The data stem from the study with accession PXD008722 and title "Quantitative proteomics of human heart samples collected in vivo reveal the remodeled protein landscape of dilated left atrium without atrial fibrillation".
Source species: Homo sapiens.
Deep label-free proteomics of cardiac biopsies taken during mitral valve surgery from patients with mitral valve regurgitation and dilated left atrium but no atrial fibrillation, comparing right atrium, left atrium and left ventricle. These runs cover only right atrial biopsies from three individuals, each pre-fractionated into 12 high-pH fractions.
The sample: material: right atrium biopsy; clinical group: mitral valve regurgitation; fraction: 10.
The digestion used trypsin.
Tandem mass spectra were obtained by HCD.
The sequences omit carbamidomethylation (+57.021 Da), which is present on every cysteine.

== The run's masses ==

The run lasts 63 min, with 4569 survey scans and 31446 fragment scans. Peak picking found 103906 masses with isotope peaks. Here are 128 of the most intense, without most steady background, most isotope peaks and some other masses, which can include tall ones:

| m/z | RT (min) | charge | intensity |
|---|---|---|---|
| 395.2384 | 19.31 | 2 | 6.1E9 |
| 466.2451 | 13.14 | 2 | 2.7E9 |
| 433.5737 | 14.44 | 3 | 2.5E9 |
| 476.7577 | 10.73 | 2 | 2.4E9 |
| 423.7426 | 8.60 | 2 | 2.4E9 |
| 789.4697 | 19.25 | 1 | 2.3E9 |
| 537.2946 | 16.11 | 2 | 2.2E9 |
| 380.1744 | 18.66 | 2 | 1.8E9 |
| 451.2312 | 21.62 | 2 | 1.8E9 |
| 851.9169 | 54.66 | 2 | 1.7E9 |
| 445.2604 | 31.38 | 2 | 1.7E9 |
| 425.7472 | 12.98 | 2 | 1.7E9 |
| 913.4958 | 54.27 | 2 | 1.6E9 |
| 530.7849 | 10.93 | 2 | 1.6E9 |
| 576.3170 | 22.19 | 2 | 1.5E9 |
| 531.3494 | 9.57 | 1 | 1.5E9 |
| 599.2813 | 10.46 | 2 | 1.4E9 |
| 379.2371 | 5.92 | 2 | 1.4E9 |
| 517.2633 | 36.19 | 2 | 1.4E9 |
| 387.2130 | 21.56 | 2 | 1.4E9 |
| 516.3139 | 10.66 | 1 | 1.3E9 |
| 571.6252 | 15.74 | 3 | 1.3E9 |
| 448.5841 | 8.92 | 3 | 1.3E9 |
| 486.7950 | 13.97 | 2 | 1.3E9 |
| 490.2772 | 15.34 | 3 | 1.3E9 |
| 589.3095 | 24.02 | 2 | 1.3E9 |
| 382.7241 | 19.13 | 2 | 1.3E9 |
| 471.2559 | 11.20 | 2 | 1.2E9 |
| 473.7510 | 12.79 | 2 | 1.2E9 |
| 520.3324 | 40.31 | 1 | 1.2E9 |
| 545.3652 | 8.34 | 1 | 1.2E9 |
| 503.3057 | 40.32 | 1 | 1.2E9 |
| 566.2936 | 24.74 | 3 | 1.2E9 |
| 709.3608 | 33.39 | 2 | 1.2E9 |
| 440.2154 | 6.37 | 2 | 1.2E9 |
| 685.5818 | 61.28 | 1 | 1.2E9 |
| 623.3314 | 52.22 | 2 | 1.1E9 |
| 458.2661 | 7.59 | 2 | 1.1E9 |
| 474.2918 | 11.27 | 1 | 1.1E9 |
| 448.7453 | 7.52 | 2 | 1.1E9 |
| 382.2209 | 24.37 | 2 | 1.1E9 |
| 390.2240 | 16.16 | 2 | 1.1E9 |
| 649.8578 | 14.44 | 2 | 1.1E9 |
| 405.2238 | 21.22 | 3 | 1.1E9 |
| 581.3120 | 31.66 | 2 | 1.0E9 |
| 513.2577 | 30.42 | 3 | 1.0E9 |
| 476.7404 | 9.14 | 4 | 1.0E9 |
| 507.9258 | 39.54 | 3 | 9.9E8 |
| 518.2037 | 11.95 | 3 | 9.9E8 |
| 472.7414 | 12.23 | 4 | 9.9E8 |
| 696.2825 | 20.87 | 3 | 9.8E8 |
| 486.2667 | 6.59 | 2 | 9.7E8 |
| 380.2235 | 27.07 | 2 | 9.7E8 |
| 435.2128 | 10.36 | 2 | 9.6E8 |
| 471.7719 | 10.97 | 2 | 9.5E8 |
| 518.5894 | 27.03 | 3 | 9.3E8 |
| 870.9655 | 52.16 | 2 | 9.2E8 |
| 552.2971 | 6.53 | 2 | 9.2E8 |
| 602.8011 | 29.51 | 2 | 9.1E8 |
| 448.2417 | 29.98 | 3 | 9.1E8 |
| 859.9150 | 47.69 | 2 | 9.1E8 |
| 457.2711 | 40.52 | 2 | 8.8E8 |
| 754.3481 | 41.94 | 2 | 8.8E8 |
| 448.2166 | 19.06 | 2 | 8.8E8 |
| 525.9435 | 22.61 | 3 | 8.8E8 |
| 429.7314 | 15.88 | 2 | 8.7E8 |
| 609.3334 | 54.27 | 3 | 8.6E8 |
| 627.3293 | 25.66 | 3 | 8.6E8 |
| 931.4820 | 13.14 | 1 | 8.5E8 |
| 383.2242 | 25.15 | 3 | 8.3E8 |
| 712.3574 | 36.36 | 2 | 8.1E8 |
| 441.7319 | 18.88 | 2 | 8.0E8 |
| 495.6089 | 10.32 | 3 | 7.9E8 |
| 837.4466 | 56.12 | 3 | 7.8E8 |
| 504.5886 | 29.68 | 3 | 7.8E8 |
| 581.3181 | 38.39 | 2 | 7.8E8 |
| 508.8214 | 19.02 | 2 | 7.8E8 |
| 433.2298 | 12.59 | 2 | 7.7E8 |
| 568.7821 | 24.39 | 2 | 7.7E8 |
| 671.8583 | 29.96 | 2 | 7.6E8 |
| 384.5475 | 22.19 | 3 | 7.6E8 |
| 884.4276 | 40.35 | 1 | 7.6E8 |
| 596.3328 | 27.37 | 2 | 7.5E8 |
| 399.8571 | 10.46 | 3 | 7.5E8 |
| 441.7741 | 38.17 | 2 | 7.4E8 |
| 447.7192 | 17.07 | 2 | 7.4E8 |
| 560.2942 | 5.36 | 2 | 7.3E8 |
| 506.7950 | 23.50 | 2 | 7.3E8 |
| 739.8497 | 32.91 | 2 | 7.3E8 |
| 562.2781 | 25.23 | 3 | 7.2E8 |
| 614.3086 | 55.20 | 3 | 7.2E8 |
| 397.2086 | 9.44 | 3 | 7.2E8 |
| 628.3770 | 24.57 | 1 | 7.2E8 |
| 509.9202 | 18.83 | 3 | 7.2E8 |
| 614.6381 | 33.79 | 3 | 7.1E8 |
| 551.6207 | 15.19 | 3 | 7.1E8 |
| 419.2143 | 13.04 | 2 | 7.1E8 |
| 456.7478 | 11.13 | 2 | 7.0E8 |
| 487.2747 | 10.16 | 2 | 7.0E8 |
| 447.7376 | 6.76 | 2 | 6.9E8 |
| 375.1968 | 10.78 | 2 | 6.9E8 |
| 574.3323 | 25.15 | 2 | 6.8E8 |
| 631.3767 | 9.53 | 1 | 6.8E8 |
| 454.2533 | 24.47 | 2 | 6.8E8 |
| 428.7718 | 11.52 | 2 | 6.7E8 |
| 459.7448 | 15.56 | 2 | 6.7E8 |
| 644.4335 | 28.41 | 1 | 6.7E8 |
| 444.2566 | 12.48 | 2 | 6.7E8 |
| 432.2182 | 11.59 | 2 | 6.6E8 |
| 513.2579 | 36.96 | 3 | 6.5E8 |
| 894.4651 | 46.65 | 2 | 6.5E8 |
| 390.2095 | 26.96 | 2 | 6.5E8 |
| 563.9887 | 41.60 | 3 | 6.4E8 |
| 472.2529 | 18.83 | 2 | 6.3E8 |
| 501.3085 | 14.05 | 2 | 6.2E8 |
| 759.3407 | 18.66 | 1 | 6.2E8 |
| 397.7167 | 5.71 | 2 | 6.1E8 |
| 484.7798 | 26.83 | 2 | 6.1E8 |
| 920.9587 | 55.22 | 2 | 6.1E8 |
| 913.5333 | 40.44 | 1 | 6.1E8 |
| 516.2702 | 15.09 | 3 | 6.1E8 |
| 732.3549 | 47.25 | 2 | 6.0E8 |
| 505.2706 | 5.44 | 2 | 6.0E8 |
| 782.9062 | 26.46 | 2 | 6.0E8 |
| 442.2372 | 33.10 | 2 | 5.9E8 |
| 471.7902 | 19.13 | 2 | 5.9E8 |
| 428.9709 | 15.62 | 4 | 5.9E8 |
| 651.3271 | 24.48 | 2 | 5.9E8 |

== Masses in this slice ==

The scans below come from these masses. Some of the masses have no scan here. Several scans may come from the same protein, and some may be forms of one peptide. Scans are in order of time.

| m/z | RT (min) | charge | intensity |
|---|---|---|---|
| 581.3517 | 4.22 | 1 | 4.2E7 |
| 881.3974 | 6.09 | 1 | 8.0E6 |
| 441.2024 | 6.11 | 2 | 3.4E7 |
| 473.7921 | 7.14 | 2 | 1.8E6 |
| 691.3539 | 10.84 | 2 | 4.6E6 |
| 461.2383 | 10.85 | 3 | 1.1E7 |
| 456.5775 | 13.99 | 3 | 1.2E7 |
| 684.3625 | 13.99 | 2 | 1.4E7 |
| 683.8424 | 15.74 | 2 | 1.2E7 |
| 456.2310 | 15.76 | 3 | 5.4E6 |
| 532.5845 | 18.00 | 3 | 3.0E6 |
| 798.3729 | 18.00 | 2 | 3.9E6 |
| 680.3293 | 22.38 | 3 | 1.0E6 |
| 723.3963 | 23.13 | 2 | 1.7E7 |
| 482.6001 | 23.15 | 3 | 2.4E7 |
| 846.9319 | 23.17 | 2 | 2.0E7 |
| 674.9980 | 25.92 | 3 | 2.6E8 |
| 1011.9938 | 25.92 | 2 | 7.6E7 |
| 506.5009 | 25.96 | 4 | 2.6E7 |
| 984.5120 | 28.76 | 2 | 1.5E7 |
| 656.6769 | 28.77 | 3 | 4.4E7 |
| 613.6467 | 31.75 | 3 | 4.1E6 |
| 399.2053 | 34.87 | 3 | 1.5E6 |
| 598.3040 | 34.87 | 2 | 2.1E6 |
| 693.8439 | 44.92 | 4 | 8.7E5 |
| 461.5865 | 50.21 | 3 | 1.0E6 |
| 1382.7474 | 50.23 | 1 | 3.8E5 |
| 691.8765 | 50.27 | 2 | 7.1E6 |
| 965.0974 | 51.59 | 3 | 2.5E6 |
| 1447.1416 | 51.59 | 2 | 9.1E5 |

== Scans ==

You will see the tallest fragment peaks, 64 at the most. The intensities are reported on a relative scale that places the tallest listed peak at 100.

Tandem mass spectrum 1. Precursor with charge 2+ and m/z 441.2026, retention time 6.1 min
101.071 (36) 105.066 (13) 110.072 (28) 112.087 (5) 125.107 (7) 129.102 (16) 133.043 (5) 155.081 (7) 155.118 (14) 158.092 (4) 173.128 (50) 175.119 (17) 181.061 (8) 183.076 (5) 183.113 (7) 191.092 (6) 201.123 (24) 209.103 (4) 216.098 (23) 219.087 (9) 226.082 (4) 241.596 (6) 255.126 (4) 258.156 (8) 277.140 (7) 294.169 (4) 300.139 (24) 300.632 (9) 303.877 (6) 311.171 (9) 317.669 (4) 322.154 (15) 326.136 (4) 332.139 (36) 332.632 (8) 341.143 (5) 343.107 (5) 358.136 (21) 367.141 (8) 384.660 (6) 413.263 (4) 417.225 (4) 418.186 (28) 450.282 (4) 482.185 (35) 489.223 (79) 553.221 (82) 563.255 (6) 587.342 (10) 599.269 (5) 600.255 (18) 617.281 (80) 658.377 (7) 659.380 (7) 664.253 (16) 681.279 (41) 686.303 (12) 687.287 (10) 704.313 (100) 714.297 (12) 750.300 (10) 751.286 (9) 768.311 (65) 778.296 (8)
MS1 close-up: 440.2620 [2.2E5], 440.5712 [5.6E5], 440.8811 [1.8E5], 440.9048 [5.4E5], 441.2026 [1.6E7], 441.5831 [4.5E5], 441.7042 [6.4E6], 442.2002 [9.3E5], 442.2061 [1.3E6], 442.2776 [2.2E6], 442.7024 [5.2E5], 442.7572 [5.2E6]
Best candidate: LSQACM(ox)R - confident, 99%
From: 3-hydroxyisobutyryl-CoA hydrolase, mitochondrial (HIBCH, Q6NVY1)
Ions assigned: y1 = 175.12, y2 = 322.15, y3 = 482.19, y4 = 553.22, y5 = 681.28, y5^2+ = 341.14, y6 = 768.31, y6^2+ = 384.66, b2 = 201.12, y1-NH3 = 158.09, y2-CH4SO = 258.16, y3-CH4SO = 418.19, y4-CH4SO = 489.22, y5-CH4SO = 617.28, y5-NH3 = 664.25, y5-NH3^2+ = 332.63, y6-CH4SO = 704.31, y6-H2O = 750.30, y6-NH3 = 751.29, b2-H2O = 183.11, b3-H2O = 311.17, a2 = 173.13, imm. Q = 101.07, imm. R-NH3 = 112.09, imm. C(cam) = 133.04

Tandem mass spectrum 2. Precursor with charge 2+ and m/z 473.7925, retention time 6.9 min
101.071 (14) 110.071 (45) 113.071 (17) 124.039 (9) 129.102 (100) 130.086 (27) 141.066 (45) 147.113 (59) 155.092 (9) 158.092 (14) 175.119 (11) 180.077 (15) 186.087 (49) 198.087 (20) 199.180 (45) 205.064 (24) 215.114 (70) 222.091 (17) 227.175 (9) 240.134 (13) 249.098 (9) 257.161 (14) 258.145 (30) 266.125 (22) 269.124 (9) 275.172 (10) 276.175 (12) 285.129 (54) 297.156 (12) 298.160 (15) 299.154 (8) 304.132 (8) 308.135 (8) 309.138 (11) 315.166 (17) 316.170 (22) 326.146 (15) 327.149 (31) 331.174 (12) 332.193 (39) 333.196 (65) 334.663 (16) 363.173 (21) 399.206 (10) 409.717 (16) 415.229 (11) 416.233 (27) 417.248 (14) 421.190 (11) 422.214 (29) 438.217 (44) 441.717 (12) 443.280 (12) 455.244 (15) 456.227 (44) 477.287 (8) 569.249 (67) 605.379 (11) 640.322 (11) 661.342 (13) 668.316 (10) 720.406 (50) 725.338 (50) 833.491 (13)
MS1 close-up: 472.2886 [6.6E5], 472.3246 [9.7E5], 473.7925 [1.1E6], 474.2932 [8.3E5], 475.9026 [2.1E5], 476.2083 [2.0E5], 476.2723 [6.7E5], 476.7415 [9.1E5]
Best candidate: LIDKAMKK - confident, 99%
From: Mitochondrial fission 1 protein (FIS1, Q9Y3D6)
Ions assigned: y1 = 147.11, y4 = 477.29, y5 = 605.38, y6 = 720.41, y7 = 833.49, y7^2+ = 417.25, b2 = 227.18, y1-H2O = 129.10, y1-NH3 = 130.09, a2 = 199.18

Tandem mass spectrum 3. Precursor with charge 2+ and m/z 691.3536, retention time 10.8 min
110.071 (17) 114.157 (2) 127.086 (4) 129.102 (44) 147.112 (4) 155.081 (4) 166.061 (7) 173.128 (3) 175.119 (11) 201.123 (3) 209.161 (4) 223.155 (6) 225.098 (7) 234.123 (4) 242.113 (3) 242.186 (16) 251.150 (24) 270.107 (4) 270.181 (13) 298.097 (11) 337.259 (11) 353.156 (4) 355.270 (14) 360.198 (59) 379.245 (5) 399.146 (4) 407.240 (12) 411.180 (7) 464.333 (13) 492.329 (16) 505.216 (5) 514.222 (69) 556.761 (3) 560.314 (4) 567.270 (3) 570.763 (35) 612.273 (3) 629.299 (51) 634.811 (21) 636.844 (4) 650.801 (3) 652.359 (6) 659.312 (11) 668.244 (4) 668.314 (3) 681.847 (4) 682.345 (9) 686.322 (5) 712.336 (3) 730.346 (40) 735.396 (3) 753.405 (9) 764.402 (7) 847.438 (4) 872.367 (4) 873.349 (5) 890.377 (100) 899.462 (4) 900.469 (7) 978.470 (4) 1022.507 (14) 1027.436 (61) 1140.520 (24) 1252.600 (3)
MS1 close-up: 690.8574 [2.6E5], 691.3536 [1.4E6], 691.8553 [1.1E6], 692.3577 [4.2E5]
Best candidate: LKLHCTPGDGQR - confident, 99%
From: 2',5'-phosphodiesterase 12 (PDE12, Q6L8Q7)
Ions assigned: y1 = 175.12, y3 = 360.20, y6 = 629.30, y7 = 730.35, y8 = 890.38, y9 = 1027.44, y9^2+ = 514.22, y10 = 1140.52, y10^2+ = 570.76, y11^2+ = 634.81, b2 = 242.19, b3 = 355.27, b4 = 492.33, b5 = 652.36, b6 = 753.41, b9 = 1022.51, y6-NH3 = 612.27, y7-H2O = 712.34, y8-H2O = 872.37, y8-NH3 = 873.35, y9-H2O^2+ = 505.22, b3-H2O = 337.26, b6-H2O = 735.40, a4 = 464.33, parent-H2O^2+ = 682.35, internal PG-CO = 127.09, internal PG = 155.08, internal LH-CO = 223.16, internal LH = 251.15, internal PGD = 270.11, internal HC = 298.10, internal KLH = 379.25, internal HCT = 399.15, internal LHC = 411.18, imm. H = 110.07

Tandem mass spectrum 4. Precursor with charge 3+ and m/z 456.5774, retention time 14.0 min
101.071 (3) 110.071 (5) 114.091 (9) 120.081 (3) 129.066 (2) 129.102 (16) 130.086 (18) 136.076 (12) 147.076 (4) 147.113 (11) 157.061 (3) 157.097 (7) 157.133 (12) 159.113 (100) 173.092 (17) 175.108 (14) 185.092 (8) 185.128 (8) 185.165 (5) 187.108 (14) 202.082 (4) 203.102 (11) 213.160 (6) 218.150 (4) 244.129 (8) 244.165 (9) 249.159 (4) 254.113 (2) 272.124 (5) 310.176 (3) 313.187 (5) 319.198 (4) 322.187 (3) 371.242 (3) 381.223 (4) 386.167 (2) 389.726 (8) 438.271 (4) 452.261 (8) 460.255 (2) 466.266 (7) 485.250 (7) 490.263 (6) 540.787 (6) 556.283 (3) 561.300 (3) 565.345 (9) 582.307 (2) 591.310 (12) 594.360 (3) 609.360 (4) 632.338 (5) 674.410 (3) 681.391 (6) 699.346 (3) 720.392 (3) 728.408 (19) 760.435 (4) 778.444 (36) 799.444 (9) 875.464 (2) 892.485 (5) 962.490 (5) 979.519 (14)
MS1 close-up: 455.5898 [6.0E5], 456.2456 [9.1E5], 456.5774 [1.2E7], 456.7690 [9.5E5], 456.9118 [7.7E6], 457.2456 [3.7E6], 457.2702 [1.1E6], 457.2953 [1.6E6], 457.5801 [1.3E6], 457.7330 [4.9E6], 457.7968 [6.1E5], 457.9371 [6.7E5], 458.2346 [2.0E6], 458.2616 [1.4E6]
Best candidate: SVTTSNPSKFTAK - confident, 99%
From: Cysteine and glycine-rich protein 3 (CSRP3, P50461)
Ions assigned: y1 = 147.11, y2 = 218.15, y3 = 319.20, y4 = 466.27, y5 = 594.36, y6 = 681.39, y7 = 778.44, y7^2+ = 389.73, y8 = 892.49, y9 = 979.52, y9^2+ = 490.26, y10^2+ = 540.79, y11^2+ = 591.31, b2 = 187.11, y1-H2O = 129.10, y1-NH3 = 130.09, y7-H2O = 760.44, y8-NH3 = 875.46, y9-NH3 = 962.49, y11-H2O^2+ = 582.31, y12-NH3^2+ = 632.34, a2 = 159.11, internal PS-CO = 157.10, internal TA = 173.09, internal TT-CO = 175.11, internal PS = 185.09, internal SN = 202.08, internal TT = 203.10, internal PSK = 313.19, internal SNPS = 386.17, internal PSKF = 460.26, internal PSKFT = 561.30, imm. F = 120.08

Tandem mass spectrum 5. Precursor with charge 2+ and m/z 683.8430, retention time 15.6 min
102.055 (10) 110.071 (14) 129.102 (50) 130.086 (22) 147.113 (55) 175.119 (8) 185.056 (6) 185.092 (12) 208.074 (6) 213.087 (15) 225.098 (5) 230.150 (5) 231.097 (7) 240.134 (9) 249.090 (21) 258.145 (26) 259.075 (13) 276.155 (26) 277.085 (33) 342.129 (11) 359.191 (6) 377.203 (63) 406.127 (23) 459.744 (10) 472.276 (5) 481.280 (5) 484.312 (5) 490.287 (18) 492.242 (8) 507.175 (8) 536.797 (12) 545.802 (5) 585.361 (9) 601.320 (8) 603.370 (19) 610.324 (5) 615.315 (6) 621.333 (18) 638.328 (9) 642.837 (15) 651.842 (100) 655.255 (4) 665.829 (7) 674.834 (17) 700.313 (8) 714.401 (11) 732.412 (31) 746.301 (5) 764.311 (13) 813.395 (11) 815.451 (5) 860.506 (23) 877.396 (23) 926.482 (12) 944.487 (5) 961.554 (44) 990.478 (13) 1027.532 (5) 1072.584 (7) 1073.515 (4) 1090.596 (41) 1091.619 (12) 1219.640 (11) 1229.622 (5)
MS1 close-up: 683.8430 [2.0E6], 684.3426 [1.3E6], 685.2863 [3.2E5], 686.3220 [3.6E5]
Best candidate: M(ox)EETKELITEK - confident, 99%
From: Protein FAM210A (FAM210A, Q96ND0)
Ions assigned: y1 = 147.11, y2 = 276.16, y3 = 377.20, y4 = 490.29, y5 = 603.37, y6 = 732.41, y7 = 860.51, y8 = 961.55, y8^2+ = 481.28, y9 = 1090.60, y9^2+ = 545.80, y10 = 1219.64, y10^2+ = 610.32, b2 = 277.09, b3 = 406.13, b4 = 507.18, b6 = 764.31, b7 = 877.40, b8 = 990.48, y1-H2O = 129.10, y1-NH3 = 130.09, y2-H2O = 258.15, y3-H2O = 359.19, y4-H2O = 472.28, y5-H2O = 585.36, y6-H2O = 714.40, y9-H2O = 1072.58, y9-H2O^2+ = 536.80, y10-H2O^2+ = 601.32, b2-CH4SO = 213.09, b2-H2O = 259.08, b3-CH4SO = 342.13, b6-CH4SO = 700.31, b6-H2O = 746.30, b7-CH4SO = 813.40, b8-CH4SO = 926.48, b9-CH4SO = 1027.53, b9-H2O = 1073.52, a2 = 249.09, parent-CH4SO^2+ = 651.84, parent-H2O^2+ = 674.83, internal TK = 230.15, internal ET = 231.10, internal KELI = 484.31, imm. E = 102.06

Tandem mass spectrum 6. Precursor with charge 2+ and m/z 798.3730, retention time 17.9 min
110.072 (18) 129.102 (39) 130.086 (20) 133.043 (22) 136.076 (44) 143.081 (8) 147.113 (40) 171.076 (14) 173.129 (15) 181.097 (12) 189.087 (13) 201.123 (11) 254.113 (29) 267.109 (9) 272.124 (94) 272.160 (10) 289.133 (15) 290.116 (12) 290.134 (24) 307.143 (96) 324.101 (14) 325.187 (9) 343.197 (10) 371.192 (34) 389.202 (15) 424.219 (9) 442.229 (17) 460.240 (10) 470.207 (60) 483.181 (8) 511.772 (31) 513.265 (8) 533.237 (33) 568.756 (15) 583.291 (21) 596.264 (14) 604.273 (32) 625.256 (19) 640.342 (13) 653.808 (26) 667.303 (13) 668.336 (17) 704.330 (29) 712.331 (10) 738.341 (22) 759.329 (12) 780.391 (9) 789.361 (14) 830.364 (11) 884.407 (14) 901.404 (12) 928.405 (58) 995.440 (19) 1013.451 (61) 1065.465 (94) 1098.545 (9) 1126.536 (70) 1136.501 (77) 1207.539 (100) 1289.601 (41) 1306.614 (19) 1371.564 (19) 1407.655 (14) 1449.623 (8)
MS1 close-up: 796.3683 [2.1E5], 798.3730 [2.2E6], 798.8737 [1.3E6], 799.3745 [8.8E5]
Best candidate: STTVAAHESEIYCK - confident, 99%
From: Cysteine and glycine-rich protein 3 (CSRP3, P50461)
Ions assigned: y1 = 147.11, y2 = 307.14, y3 = 470.21, y4 = 583.29, y5 = 712.33, y7 = 928.41, y8 = 1065.47, y8^2+ = 533.24, y9 = 1136.50, y9^2+ = 568.76, y10 = 1207.54, y10^2+ = 604.27, y11 = 1306.61, y11^2+ = 653.81, y12 = 1407.66, y12^2+ = 704.33, b2 = 189.09, b3 = 290.13, b4 = 389.20, b5 = 460.24, b7 = 668.34, b9 = 884.41, b10 = 1013.45, b11 = 1126.54, b12 = 1289.60, b13 = 1449.62, y1-H2O = 129.10, y1-NH3 = 130.09, y2-H2O = 289.13, y2-NH3 = 290.12, b2-H2O = 171.08, b3-H2O = 272.12, b4-H2O = 371.19, b5-H2O = 442.23, b6-H2O = 513.27, b10-H2O = 995.44, a7 = 640.34, a11 = 1098.55, parent-H2O^2+ = 789.36, internal AA = 143.08, internal TV-CO = 173.13, internal TV = 201.12, internal HE = 267.11, internal TVA = 272.16, internal YC = 324.10, internal TVAA = 343.20, internal HESE = 483.18, imm. H = 110.07, imm. C(cam) = 133.04, imm. Y = 136.08

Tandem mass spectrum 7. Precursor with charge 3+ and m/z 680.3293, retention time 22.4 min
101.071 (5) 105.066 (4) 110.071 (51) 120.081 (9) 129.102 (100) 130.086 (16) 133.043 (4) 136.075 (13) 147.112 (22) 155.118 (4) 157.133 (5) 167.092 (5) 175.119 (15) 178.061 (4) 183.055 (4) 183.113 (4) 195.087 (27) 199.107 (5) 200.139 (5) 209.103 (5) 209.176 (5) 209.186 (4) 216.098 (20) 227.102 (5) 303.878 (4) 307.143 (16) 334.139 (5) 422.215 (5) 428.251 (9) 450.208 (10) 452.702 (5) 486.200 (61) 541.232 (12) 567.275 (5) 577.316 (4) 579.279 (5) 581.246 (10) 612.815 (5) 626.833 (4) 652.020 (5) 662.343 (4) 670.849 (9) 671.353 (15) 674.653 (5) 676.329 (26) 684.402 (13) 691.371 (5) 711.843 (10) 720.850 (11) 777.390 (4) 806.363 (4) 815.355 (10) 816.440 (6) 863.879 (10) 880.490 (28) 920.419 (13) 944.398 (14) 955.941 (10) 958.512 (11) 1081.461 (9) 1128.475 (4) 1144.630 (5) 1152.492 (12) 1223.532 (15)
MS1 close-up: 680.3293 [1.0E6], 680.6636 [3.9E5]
Best candidate: no reliable match

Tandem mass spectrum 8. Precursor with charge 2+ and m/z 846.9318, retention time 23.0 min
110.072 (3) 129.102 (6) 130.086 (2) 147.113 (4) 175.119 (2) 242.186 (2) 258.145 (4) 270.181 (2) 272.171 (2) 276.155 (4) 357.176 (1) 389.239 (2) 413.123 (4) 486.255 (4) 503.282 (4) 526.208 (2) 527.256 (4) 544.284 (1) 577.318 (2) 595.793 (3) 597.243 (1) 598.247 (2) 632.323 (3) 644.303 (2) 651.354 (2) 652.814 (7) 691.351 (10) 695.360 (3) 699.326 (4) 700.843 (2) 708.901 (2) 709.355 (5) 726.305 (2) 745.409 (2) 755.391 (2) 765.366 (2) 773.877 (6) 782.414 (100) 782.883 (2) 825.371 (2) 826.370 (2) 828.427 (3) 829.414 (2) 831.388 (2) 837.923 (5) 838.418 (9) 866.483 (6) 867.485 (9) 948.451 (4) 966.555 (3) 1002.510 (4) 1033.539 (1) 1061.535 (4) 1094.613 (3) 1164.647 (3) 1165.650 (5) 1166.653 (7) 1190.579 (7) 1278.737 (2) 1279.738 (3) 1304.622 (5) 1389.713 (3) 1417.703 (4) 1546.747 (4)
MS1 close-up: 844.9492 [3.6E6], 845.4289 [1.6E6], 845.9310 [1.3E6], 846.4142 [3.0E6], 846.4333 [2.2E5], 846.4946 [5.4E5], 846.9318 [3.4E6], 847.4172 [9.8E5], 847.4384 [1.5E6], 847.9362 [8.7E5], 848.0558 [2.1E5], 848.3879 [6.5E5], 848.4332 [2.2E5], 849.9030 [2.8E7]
Best candidate: KRQYDQEIENLEK - confident, 99%
From: STE20-like serine/threonine-protein kinase (SLK, Q9H2G2)
Ions assigned: y1 = 147.11, y2 = 276.16, y3 = 389.24, y4 = 503.28, y5 = 632.32, y6 = 745.41, y8 = 1002.51, y12^2+ = 782.88, b5 = 691.35, b7 = 948.45, b8 = 1061.54, b9 = 1190.58, b9^2+ = 595.79, b10 = 1304.62, b10^2+ = 652.81, b11 = 1417.70, b11^2+ = 709.36, b12 = 1546.75, b12^2+ = 773.88, y1-H2O = 129.10, y1-NH3 = 130.09, y2-H2O = 258.15, y4-NH3 = 486.26, b10-NH3^2+ = 644.30, b11-NH3^2+ = 700.84, b12-NH3^2+ = 765.37, a8 = 1033.54, a11 = 1389.71, parent-H2O^2+ = 837.92, parent-NH3^2+ = 838.42, internal IEN = 357.18
Probably co-isolated: DCHLAQVPSHTVVAR, charge 2, m/z 845.43; its peaks: y1 = 175.12, b3 = 413.12, b4 = 526.21, b5 = 597.24, y8 = 866.48, y11 = 1164.65

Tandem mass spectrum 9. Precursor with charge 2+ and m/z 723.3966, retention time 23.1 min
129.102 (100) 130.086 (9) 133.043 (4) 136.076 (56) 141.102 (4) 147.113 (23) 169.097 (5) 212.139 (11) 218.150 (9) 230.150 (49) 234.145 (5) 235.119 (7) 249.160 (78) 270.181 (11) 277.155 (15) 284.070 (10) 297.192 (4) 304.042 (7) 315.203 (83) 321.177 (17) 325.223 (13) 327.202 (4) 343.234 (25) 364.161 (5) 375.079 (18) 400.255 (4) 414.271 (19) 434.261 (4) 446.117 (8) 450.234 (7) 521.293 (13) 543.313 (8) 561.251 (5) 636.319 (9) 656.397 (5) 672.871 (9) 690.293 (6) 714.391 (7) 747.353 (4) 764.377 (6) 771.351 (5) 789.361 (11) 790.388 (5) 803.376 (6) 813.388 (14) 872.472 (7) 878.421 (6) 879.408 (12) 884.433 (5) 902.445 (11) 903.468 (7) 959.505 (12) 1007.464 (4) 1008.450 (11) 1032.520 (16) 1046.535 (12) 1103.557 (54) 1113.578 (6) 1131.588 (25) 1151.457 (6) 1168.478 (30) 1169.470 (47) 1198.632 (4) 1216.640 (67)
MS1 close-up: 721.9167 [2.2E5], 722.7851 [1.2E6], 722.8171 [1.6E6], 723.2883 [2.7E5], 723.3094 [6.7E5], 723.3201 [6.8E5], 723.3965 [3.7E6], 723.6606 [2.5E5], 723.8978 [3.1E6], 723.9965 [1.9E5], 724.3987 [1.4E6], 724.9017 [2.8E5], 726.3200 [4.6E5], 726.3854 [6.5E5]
Best candidate: TKLGSSSEIEVPAK - confident, 99%
From: MICOS complex subunit MIC27 (APOOL, Q6UXV4)
Ions assigned: y1 = 147.11, y2 = 218.15, y3 = 315.20, y4 = 414.27, y5 = 543.31, y6 = 656.40, y8 = 872.47, y9 = 959.51, y10 = 1046.54, y11 = 1103.56, y12 = 1216.64, y13^2+ = 672.87, b2 = 230.15, b3 = 343.23, b4 = 400.26, b8 = 790.39, b10 = 1032.52, b11 = 1131.59, y1-H2O = 129.10, y1-NH3 = 130.09, y3-H2O = 297.19, y12-H2O = 1198.63, b2-H2O = 212.14, b3-H2O = 325.22, b11-H2O = 1113.58, parent-H2O^2+ = 714.39, internal PA-CO = 141.10, internal PA = 169.10

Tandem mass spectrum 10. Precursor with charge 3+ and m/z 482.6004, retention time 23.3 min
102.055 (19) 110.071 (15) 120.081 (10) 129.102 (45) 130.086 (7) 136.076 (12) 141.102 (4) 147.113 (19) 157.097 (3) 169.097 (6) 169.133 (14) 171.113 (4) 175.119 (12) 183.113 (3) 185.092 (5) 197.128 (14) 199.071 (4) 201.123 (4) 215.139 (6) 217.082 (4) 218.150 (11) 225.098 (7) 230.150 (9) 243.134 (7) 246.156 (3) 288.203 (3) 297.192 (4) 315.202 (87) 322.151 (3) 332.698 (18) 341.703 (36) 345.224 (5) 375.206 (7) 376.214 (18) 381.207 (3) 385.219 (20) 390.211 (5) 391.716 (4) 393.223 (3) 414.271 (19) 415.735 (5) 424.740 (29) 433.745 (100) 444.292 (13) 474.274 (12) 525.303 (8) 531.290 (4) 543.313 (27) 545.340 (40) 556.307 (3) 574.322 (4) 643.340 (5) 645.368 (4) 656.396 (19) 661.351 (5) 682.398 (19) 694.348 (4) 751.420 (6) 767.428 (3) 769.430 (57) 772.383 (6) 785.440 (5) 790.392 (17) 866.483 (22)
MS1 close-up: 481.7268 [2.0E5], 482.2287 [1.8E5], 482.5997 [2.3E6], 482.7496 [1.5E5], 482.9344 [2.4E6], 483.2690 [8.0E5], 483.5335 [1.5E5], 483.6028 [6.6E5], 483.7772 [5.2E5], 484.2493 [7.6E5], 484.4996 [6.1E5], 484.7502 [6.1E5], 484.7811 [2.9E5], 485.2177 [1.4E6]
Same neutral mass as scan 9, in a different charge state and at about the same time. The peaks in common include scan 9's b2, b8, y1, y2, y3, y4, y5 and y6.
Best candidate: TKLGSSSEIEVPAK - confident, 99%
From: MICOS complex subunit MIC27 (APOOL, Q6UXV4)
Ions assigned: y1 = 147.11, y2 = 218.15, y3 = 315.20, y4 = 414.27, y5 = 543.31, y6 = 656.40, y7 = 785.44, y7^2+ = 393.22, b2 = 230.15, b6 = 574.32, b7 = 661.35, b8 = 790.39, y1-H2O = 129.10, y1-NH3 = 130.09, y2-NH3 = 201.12, y3-H2O = 297.19, y5-H2O = 525.30, y7-H2O = 767.43, b6-H2O = 556.31, b7-H2O = 643.34, b8-H2O = 772.38, imm. E = 102.06

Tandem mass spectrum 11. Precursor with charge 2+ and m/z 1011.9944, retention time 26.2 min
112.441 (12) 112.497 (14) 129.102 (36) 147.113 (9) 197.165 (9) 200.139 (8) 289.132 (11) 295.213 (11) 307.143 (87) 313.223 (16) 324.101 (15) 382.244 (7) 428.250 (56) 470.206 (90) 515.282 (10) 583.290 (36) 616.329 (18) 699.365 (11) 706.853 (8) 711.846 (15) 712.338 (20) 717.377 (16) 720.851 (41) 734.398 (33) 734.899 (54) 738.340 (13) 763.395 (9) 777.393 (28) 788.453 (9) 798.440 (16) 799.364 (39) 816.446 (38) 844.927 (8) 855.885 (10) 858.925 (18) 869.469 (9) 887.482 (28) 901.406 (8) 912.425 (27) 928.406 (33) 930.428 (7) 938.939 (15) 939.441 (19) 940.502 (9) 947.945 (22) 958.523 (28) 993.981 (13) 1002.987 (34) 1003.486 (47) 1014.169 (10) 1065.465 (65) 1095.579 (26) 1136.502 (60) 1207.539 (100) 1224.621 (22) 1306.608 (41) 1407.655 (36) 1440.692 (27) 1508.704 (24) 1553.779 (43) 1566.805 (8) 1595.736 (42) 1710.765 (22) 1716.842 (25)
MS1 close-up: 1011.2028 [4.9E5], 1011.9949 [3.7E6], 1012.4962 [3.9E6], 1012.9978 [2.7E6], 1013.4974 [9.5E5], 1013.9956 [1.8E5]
Relative to scan 6, the neutral mass is about 427.24 Da heavier. Recurring here: that scan's y4, y5, y7, y8, y9, y10, y11 and y12. Shifted by that mass: that scan's b2 to 616.33 (b6 here), b3 to 717.38 (b7 here), b4 to 816.45 (b8 here), b5 to 887.48 (b9 here), b7 to 1095.58 (b11 here).
Best candidate: KALDSTTVAAHESEIYCK - confident, 99%
From: Cysteine and glycine-rich protein 3 (CSRP3, P50461)
Ions assigned: y1 = 147.11, y2 = 307.14, y3 = 470.21, y4 = 583.29, y5 = 712.34, y6 = 799.36, y7 = 928.41, y8 = 1065.47, y9 = 1136.50, y10 = 1207.54, y11 = 1306.61, y12 = 1407.66, y13 = 1508.70, y14 = 1595.74, y15 = 1710.77, y15^2+ = 855.89, y16^2+ = 912.43, y17^2+ = 947.95, b2 = 200.14, b3 = 313.22, b4 = 428.25, b5 = 515.28, b6 = 616.33, b7 = 717.38, b8 = 816.45, b9 = 887.48, b10 = 958.52, b11 = 1095.58, b12 = 1224.62, b14 = 1440.69, b14^2+ = 720.85, b15 = 1553.78, b15^2+ = 777.39, b16 = 1716.84, b16^2+ = 858.93, b17^2+ = 938.94, y1-H2O = 129.10, y2-H2O = 289.13, b3-H2O = 295.21, b7-H2O = 699.37, b8-H2O = 798.44, b9-H2O = 869.47, b10-H2O = 940.50, b14-H2O^2+ = 711.85, b17-NH3^2+ = 930.43, a8 = 788.45, parent-H2O^2+ = 1002.99, parent-NH3^2+ = 1003.49, internal YC = 324.10, b17^2+ M+1 = 939.44

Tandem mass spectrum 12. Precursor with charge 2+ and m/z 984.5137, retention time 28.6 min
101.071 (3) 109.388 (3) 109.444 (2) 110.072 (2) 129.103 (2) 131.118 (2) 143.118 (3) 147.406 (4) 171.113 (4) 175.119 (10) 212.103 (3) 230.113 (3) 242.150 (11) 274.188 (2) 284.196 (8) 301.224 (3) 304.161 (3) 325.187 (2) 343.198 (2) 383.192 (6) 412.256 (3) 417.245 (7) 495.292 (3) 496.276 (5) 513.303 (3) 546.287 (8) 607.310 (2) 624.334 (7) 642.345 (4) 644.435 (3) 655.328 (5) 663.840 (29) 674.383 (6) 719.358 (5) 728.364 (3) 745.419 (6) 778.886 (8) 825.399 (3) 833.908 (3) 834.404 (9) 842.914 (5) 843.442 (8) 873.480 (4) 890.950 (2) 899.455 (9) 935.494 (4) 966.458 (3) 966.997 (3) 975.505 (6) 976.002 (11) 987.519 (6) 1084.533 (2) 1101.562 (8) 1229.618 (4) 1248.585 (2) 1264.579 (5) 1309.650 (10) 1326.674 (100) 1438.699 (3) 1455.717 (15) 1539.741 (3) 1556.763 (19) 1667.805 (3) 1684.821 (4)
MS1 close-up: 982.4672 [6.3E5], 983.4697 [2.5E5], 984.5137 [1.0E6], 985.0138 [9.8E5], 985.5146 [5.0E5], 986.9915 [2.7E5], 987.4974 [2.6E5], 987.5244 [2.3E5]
Best candidate: GLLQTEPQNNQAKELER - confident, 99%
From: Mitochondrial fission 1 protein (FIS1, Q9Y3D6)
Ions assigned: y1 = 175.12, y2 = 304.16, y3 = 417.25, y4 = 546.29, y5 = 674.38, y6 = 745.42, y7 = 873.48, y8 = 987.52, y9 = 1101.56, y10 = 1229.62, y11 = 1326.67, y11^2+ = 663.84, y12 = 1455.72, y12^2+ = 728.36, y13 = 1556.76, y13^2+ = 778.89, y14 = 1684.82, y14^2+ = 842.91, y15^2+ = 899.46, b2 = 171.11, b3 = 284.20, b4 = 412.26, b5 = 513.30, b6 = 642.35, y9-NH3 = 1084.53, y11-NH3 = 1309.65, y11-NH3^2+ = 655.33, y12-NH3 = 1438.70, y12-H2O^2+ = 719.36, y13-NH3 = 1539.74, y14-NH3 = 1667.81, y14-H2O^2+ = 833.91, y14-NH3^2+ = 834.40, y15-NH3^2+ = 890.95, b5-H2O = 495.29, b5-NH3 = 496.28, b6-H2O = 624.33, a2 = 143.12, parent-H2O^2+ = 975.51, parent-NH3^2+ = 976.00, internal QT-H2O = 212.10, internal QT = 230.11, internal LQ = 242.15, internal LQT-H2O = 325.19, internal LQT = 343.20, imm. Q = 101.07

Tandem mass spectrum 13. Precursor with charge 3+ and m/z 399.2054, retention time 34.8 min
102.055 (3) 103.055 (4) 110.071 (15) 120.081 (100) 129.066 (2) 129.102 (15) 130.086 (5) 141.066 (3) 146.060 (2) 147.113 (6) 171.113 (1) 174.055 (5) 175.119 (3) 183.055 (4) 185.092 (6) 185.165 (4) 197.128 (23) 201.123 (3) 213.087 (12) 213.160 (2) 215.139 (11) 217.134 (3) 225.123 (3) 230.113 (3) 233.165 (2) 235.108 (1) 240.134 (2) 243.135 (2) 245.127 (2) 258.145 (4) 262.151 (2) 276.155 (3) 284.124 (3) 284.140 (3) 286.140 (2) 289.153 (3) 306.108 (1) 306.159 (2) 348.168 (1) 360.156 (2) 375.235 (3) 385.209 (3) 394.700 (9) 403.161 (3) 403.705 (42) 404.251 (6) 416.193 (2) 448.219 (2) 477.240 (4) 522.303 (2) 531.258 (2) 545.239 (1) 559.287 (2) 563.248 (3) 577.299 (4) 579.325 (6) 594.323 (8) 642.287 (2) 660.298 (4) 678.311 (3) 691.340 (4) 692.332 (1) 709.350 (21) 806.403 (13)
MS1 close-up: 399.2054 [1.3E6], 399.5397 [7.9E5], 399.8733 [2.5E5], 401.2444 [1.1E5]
Best candidate: ELFPDW(kyn)KEK - probable, 90%
From: Electron transfer flavoprotein-ubiquinone oxidoreductase, mitochondrial (ETFDH, Q16134)
Ions assigned: y1 = 147.11, y2 = 276.16, y3 = 404.25, y4 = 594.32, y5 = 709.35, y6 = 806.40, y6^2+ = 403.71, y7^2+ = 477.24, b2 = 243.14, y1-H2O = 129.10, y1-NH3 = 130.09, y2-H2O = 258.15, y4-NH3 = 577.30, y4-NH3^2+ = 289.15, y5-H2O = 691.34, y6-H2O^2+ = 394.70, b2-H2O = 225.12, a1 = 102.06, a2 = 215.14, internal PD-CO = 185.09, internal PD = 213.09, internal FP-CO = 217.13, internal FP = 245.13, internal DW(kyn) = 306.11, internal FPD = 360.16, internal PDW(kyn) = 403.16, internal W(kyn)KE = 448.22, internal PDW(kyn)K = 531.26, internal DW(kyn)KE = 563.25, internal PDW(kyn)KE = 660.30, imm. F = 120.08

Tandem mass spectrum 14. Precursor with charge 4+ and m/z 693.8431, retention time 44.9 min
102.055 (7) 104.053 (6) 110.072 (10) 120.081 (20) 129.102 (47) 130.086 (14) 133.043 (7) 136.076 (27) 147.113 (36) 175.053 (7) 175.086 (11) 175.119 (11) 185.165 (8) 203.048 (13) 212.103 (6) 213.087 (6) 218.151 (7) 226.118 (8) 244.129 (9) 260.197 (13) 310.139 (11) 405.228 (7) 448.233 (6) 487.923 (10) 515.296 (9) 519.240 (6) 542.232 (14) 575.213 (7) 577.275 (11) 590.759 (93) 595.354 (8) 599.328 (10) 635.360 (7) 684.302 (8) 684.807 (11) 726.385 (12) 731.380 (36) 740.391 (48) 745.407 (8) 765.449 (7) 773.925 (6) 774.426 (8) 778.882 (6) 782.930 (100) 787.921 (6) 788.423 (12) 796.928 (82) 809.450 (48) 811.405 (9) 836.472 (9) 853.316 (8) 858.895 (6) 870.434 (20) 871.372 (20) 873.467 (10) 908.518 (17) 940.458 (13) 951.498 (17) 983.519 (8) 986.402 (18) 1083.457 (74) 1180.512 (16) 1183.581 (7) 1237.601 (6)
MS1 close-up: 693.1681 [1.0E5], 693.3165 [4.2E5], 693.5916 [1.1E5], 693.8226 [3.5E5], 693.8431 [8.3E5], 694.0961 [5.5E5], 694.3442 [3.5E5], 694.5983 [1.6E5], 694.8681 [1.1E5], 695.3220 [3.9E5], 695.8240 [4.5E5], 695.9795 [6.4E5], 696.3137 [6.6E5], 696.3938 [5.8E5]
Best candidate: HLRLDGNRISETSLPPDMYECLR - probable, 90%
From: Lumican (LUM, P51884)
Ions assigned: y1 = 175.12, y3 = 448.23, y4 = 577.28, y6 = 871.37, y7 = 986.40, y8 = 1083.46, y8^2+ = 542.23, y9 = 1180.51, y9^2+ = 590.76, b5 = 635.36, b13^2+ = 740.39, b14^2+ = 796.93, b17^2+ = 951.50, b7-H2O = 788.42, b13-H2O^2+ = 731.38, b14-H2O^2+ = 787.92, internal PD = 213.09, internal PPD = 310.14, imm. E = 102.06, imm. M = 104.05, imm. H = 110.07, imm. C(cam) = 133.04, imm. Y = 136.08

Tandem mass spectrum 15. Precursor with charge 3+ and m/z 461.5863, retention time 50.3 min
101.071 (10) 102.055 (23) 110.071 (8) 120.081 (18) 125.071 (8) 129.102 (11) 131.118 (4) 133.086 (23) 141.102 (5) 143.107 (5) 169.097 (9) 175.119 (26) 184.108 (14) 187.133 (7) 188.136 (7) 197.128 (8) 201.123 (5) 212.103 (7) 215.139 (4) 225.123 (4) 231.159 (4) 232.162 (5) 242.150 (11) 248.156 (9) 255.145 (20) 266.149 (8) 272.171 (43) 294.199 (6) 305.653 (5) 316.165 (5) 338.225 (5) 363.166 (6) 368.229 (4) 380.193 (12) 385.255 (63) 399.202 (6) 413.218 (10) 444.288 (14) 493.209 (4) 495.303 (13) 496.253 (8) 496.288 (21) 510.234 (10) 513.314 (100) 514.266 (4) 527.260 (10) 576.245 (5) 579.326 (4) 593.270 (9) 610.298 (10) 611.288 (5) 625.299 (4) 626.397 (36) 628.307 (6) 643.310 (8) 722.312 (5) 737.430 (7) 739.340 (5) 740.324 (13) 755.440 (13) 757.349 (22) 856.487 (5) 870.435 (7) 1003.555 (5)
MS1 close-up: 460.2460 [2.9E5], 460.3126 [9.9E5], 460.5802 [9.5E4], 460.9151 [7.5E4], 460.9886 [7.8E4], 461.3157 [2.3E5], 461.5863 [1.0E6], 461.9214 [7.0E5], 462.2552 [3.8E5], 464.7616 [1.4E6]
Best candidate: NPPAFTELQLPR - confident, 99%
From: 2',5'-phosphodiesterase 12 (PDE12, Q6L8Q7)
Ions assigned: y1 = 175.12, y2 = 272.17, y3 = 385.26, y4 = 513.31, y5 = 626.40, y6 = 755.44, y7 = 856.49, y8 = 1003.56, b2 = 212.10, b4 = 380.19, b5 = 527.26, b6 = 628.31, b7 = 757.35, b8 = 870.44, y2-NH3 = 255.15, y3-NH3 = 368.23, y4-H2O = 495.30, y4-NH3 = 496.29, y6-H2O = 737.43, b4-NH3 = 363.17, b5-NH3 = 510.23, b6-H2O = 610.30, b6-NH3 = 611.29, b7-H2O = 739.34, b7-NH3 = 740.32, a2 = 184.11, internal PA-CO = 141.10, internal PA = 169.10, internal LQ = 242.15, internal PPA = 266.15, internal PAF = 316.17, internal PPAF = 413.22, internal PPAFT = 514.27, internal PPAFTE = 643.31, imm. Q = 101.07, imm. E = 102.06, imm. F = 120.08

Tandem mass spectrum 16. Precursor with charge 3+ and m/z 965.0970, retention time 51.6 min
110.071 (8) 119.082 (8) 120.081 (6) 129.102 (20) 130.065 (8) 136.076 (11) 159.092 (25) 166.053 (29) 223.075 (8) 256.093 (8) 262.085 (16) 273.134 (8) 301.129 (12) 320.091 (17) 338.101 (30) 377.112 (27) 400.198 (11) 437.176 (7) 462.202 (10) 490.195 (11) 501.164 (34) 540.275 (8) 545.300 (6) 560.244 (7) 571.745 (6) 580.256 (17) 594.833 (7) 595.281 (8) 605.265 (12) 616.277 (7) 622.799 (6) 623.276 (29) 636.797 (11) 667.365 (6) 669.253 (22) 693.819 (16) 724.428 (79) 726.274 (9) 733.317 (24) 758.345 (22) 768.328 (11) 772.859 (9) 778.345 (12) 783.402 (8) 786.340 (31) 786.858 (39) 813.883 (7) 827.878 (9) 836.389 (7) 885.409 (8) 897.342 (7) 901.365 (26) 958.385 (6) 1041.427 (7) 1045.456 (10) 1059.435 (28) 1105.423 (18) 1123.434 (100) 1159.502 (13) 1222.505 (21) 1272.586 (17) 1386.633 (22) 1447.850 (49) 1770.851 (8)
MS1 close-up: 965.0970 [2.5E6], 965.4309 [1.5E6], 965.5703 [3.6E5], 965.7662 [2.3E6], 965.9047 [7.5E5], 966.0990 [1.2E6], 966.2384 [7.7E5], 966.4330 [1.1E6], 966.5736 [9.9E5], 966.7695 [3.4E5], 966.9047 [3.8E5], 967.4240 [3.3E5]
Best candidate: TCDIKDPSQNINWVVPEGGGGPAYN(deam)GM(ox) - confident, 99%
From: Electron transfer flavoprotein-ubiquinone oxidoreductase, mitochondrial (ETFDH, Q16134)
Ions assigned: y1 = 166.05, y2 = 223.08, y3 = 338.10, y4 = 501.16, y6 = 669.25, y7 = 726.27, y10 = 897.34, y12 = 1123.43, y13 = 1222.51, b2 = 262.09, b3 = 377.11, b4 = 490.20, b6 = 733.32, b9 = 1045.46, b10 = 1159.50, b10^2+ = 580.26, b11 = 1272.59, b11^2+ = 636.80, b12 = 1386.63, b12^2+ = 693.82, b13^2+ = 786.86, b14^2+ = 836.39, b15 = 1770.85, y3-H2O = 320.09, y12-CH4SO = 1059.44, y12-H2O = 1105.42, b10-NH3^2+ = 571.75, b13-NH3^2+ = 778.35, b14-NH3^2+ = 827.88, a4 = 462.20, internal NW-CO = 273.13, internal NW = 301.13, internal NWV = 400.20, internal PSQNI = 540.28, imm. Y = 136.08, imm. W = 159.09

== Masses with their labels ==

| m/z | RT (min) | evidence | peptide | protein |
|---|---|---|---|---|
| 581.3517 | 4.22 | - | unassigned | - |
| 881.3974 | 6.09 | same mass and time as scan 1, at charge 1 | LSQACM(ox)R | HIBCH |
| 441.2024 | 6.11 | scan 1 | LSQACM(ox)R | HIBCH |
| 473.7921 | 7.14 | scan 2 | LIDKAMKK | FIS1 |
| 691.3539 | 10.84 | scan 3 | LKLHCTPGDGQR | PDE12 |
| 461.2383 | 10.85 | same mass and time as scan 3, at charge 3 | LKLHCTPGDGQR | PDE12 |
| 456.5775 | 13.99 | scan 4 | SVTTSNPSKFTAK | CSRP3 |
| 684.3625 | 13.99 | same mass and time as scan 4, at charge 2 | SVTTSNPSKFTAK | CSRP3 |
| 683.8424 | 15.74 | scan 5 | M(ox)EETKELITEK | FAM210A |
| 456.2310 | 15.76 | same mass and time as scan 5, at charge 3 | M(ox)EETKELITEK | FAM210A |
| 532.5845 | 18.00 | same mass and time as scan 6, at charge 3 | STTVAAHESEIYCK | CSRP3 |
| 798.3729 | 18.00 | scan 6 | STTVAAHESEIYCK | CSRP3 |
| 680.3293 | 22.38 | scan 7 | unassigned | - |
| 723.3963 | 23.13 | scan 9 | TKLGSSSEIEVPAK | APOOL |
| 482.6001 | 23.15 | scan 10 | TKLGSSSEIEVPAK | APOOL |
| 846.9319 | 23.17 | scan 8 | KRQYDQEIENLEK | SLK |
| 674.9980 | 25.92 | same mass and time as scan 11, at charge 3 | KALDSTTVAAHESEIYCK | CSRP3 |
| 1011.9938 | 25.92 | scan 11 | KALDSTTVAAHESEIYCK | CSRP3 |
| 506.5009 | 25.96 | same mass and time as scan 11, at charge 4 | KALDSTTVAAHESEIYCK | CSRP3 |
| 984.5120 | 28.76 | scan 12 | GLLQTEPQNNQAKELER | FIS1 |
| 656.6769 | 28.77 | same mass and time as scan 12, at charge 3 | GLLQTEPQNNQAKELER | FIS1 |
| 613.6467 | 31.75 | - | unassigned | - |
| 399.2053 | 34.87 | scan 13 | ELFPDW(kyn)KEK | ETFDH |
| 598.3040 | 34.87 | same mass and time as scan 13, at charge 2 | ELFPDW(kyn)KEK | ETFDH |
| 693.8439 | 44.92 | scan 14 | HLRLDGNRISETSLPPDMYECLR | LUM |
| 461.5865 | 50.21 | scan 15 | NPPAFTELQLPR | PDE12 |
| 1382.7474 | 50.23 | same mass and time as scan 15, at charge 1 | NPPAFTELQLPR | PDE12 |
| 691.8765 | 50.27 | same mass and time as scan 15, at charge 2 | NPPAFTELQLPR | PDE12 |
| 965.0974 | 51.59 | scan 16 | TCDIKDPSQNINWVVPEGGGGPAYN(deam)GM(ox) | ETFDH |
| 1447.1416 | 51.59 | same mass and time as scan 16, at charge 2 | TCDIKDPSQNINWVVPEGGGGPAYN(deam)GM(ox) | ETFDH |

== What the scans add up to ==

- Scans 2 and 12: 2 peptides of Mitochondrial fission 1 protein (FIS1, Q9Y3D6). These scans cover residues 96-120 of its 152 residues.
- Scans 3 and 15: 2 peptides of 2',5'-phosphodiesterase 12 (PDE12, Q6L8Q7). These scans cover residues 160-171 and 246-257 of its 609 residues.
- Scans 4, 6 and 11: 3 peptides of Cysteine and glycine-rich protein 3 (CSRP3, P50461). These scans cover residues 42-59 and 101-113 of its 194 residues.
- Scans 13 and 16: 2 peptides of Electron transfer flavoprotein-ubiquinone oxidoreductase, mitochondrial (ETFDH, Q16134). These scans cover residues 126-134 and 591-617 of its 617 residues.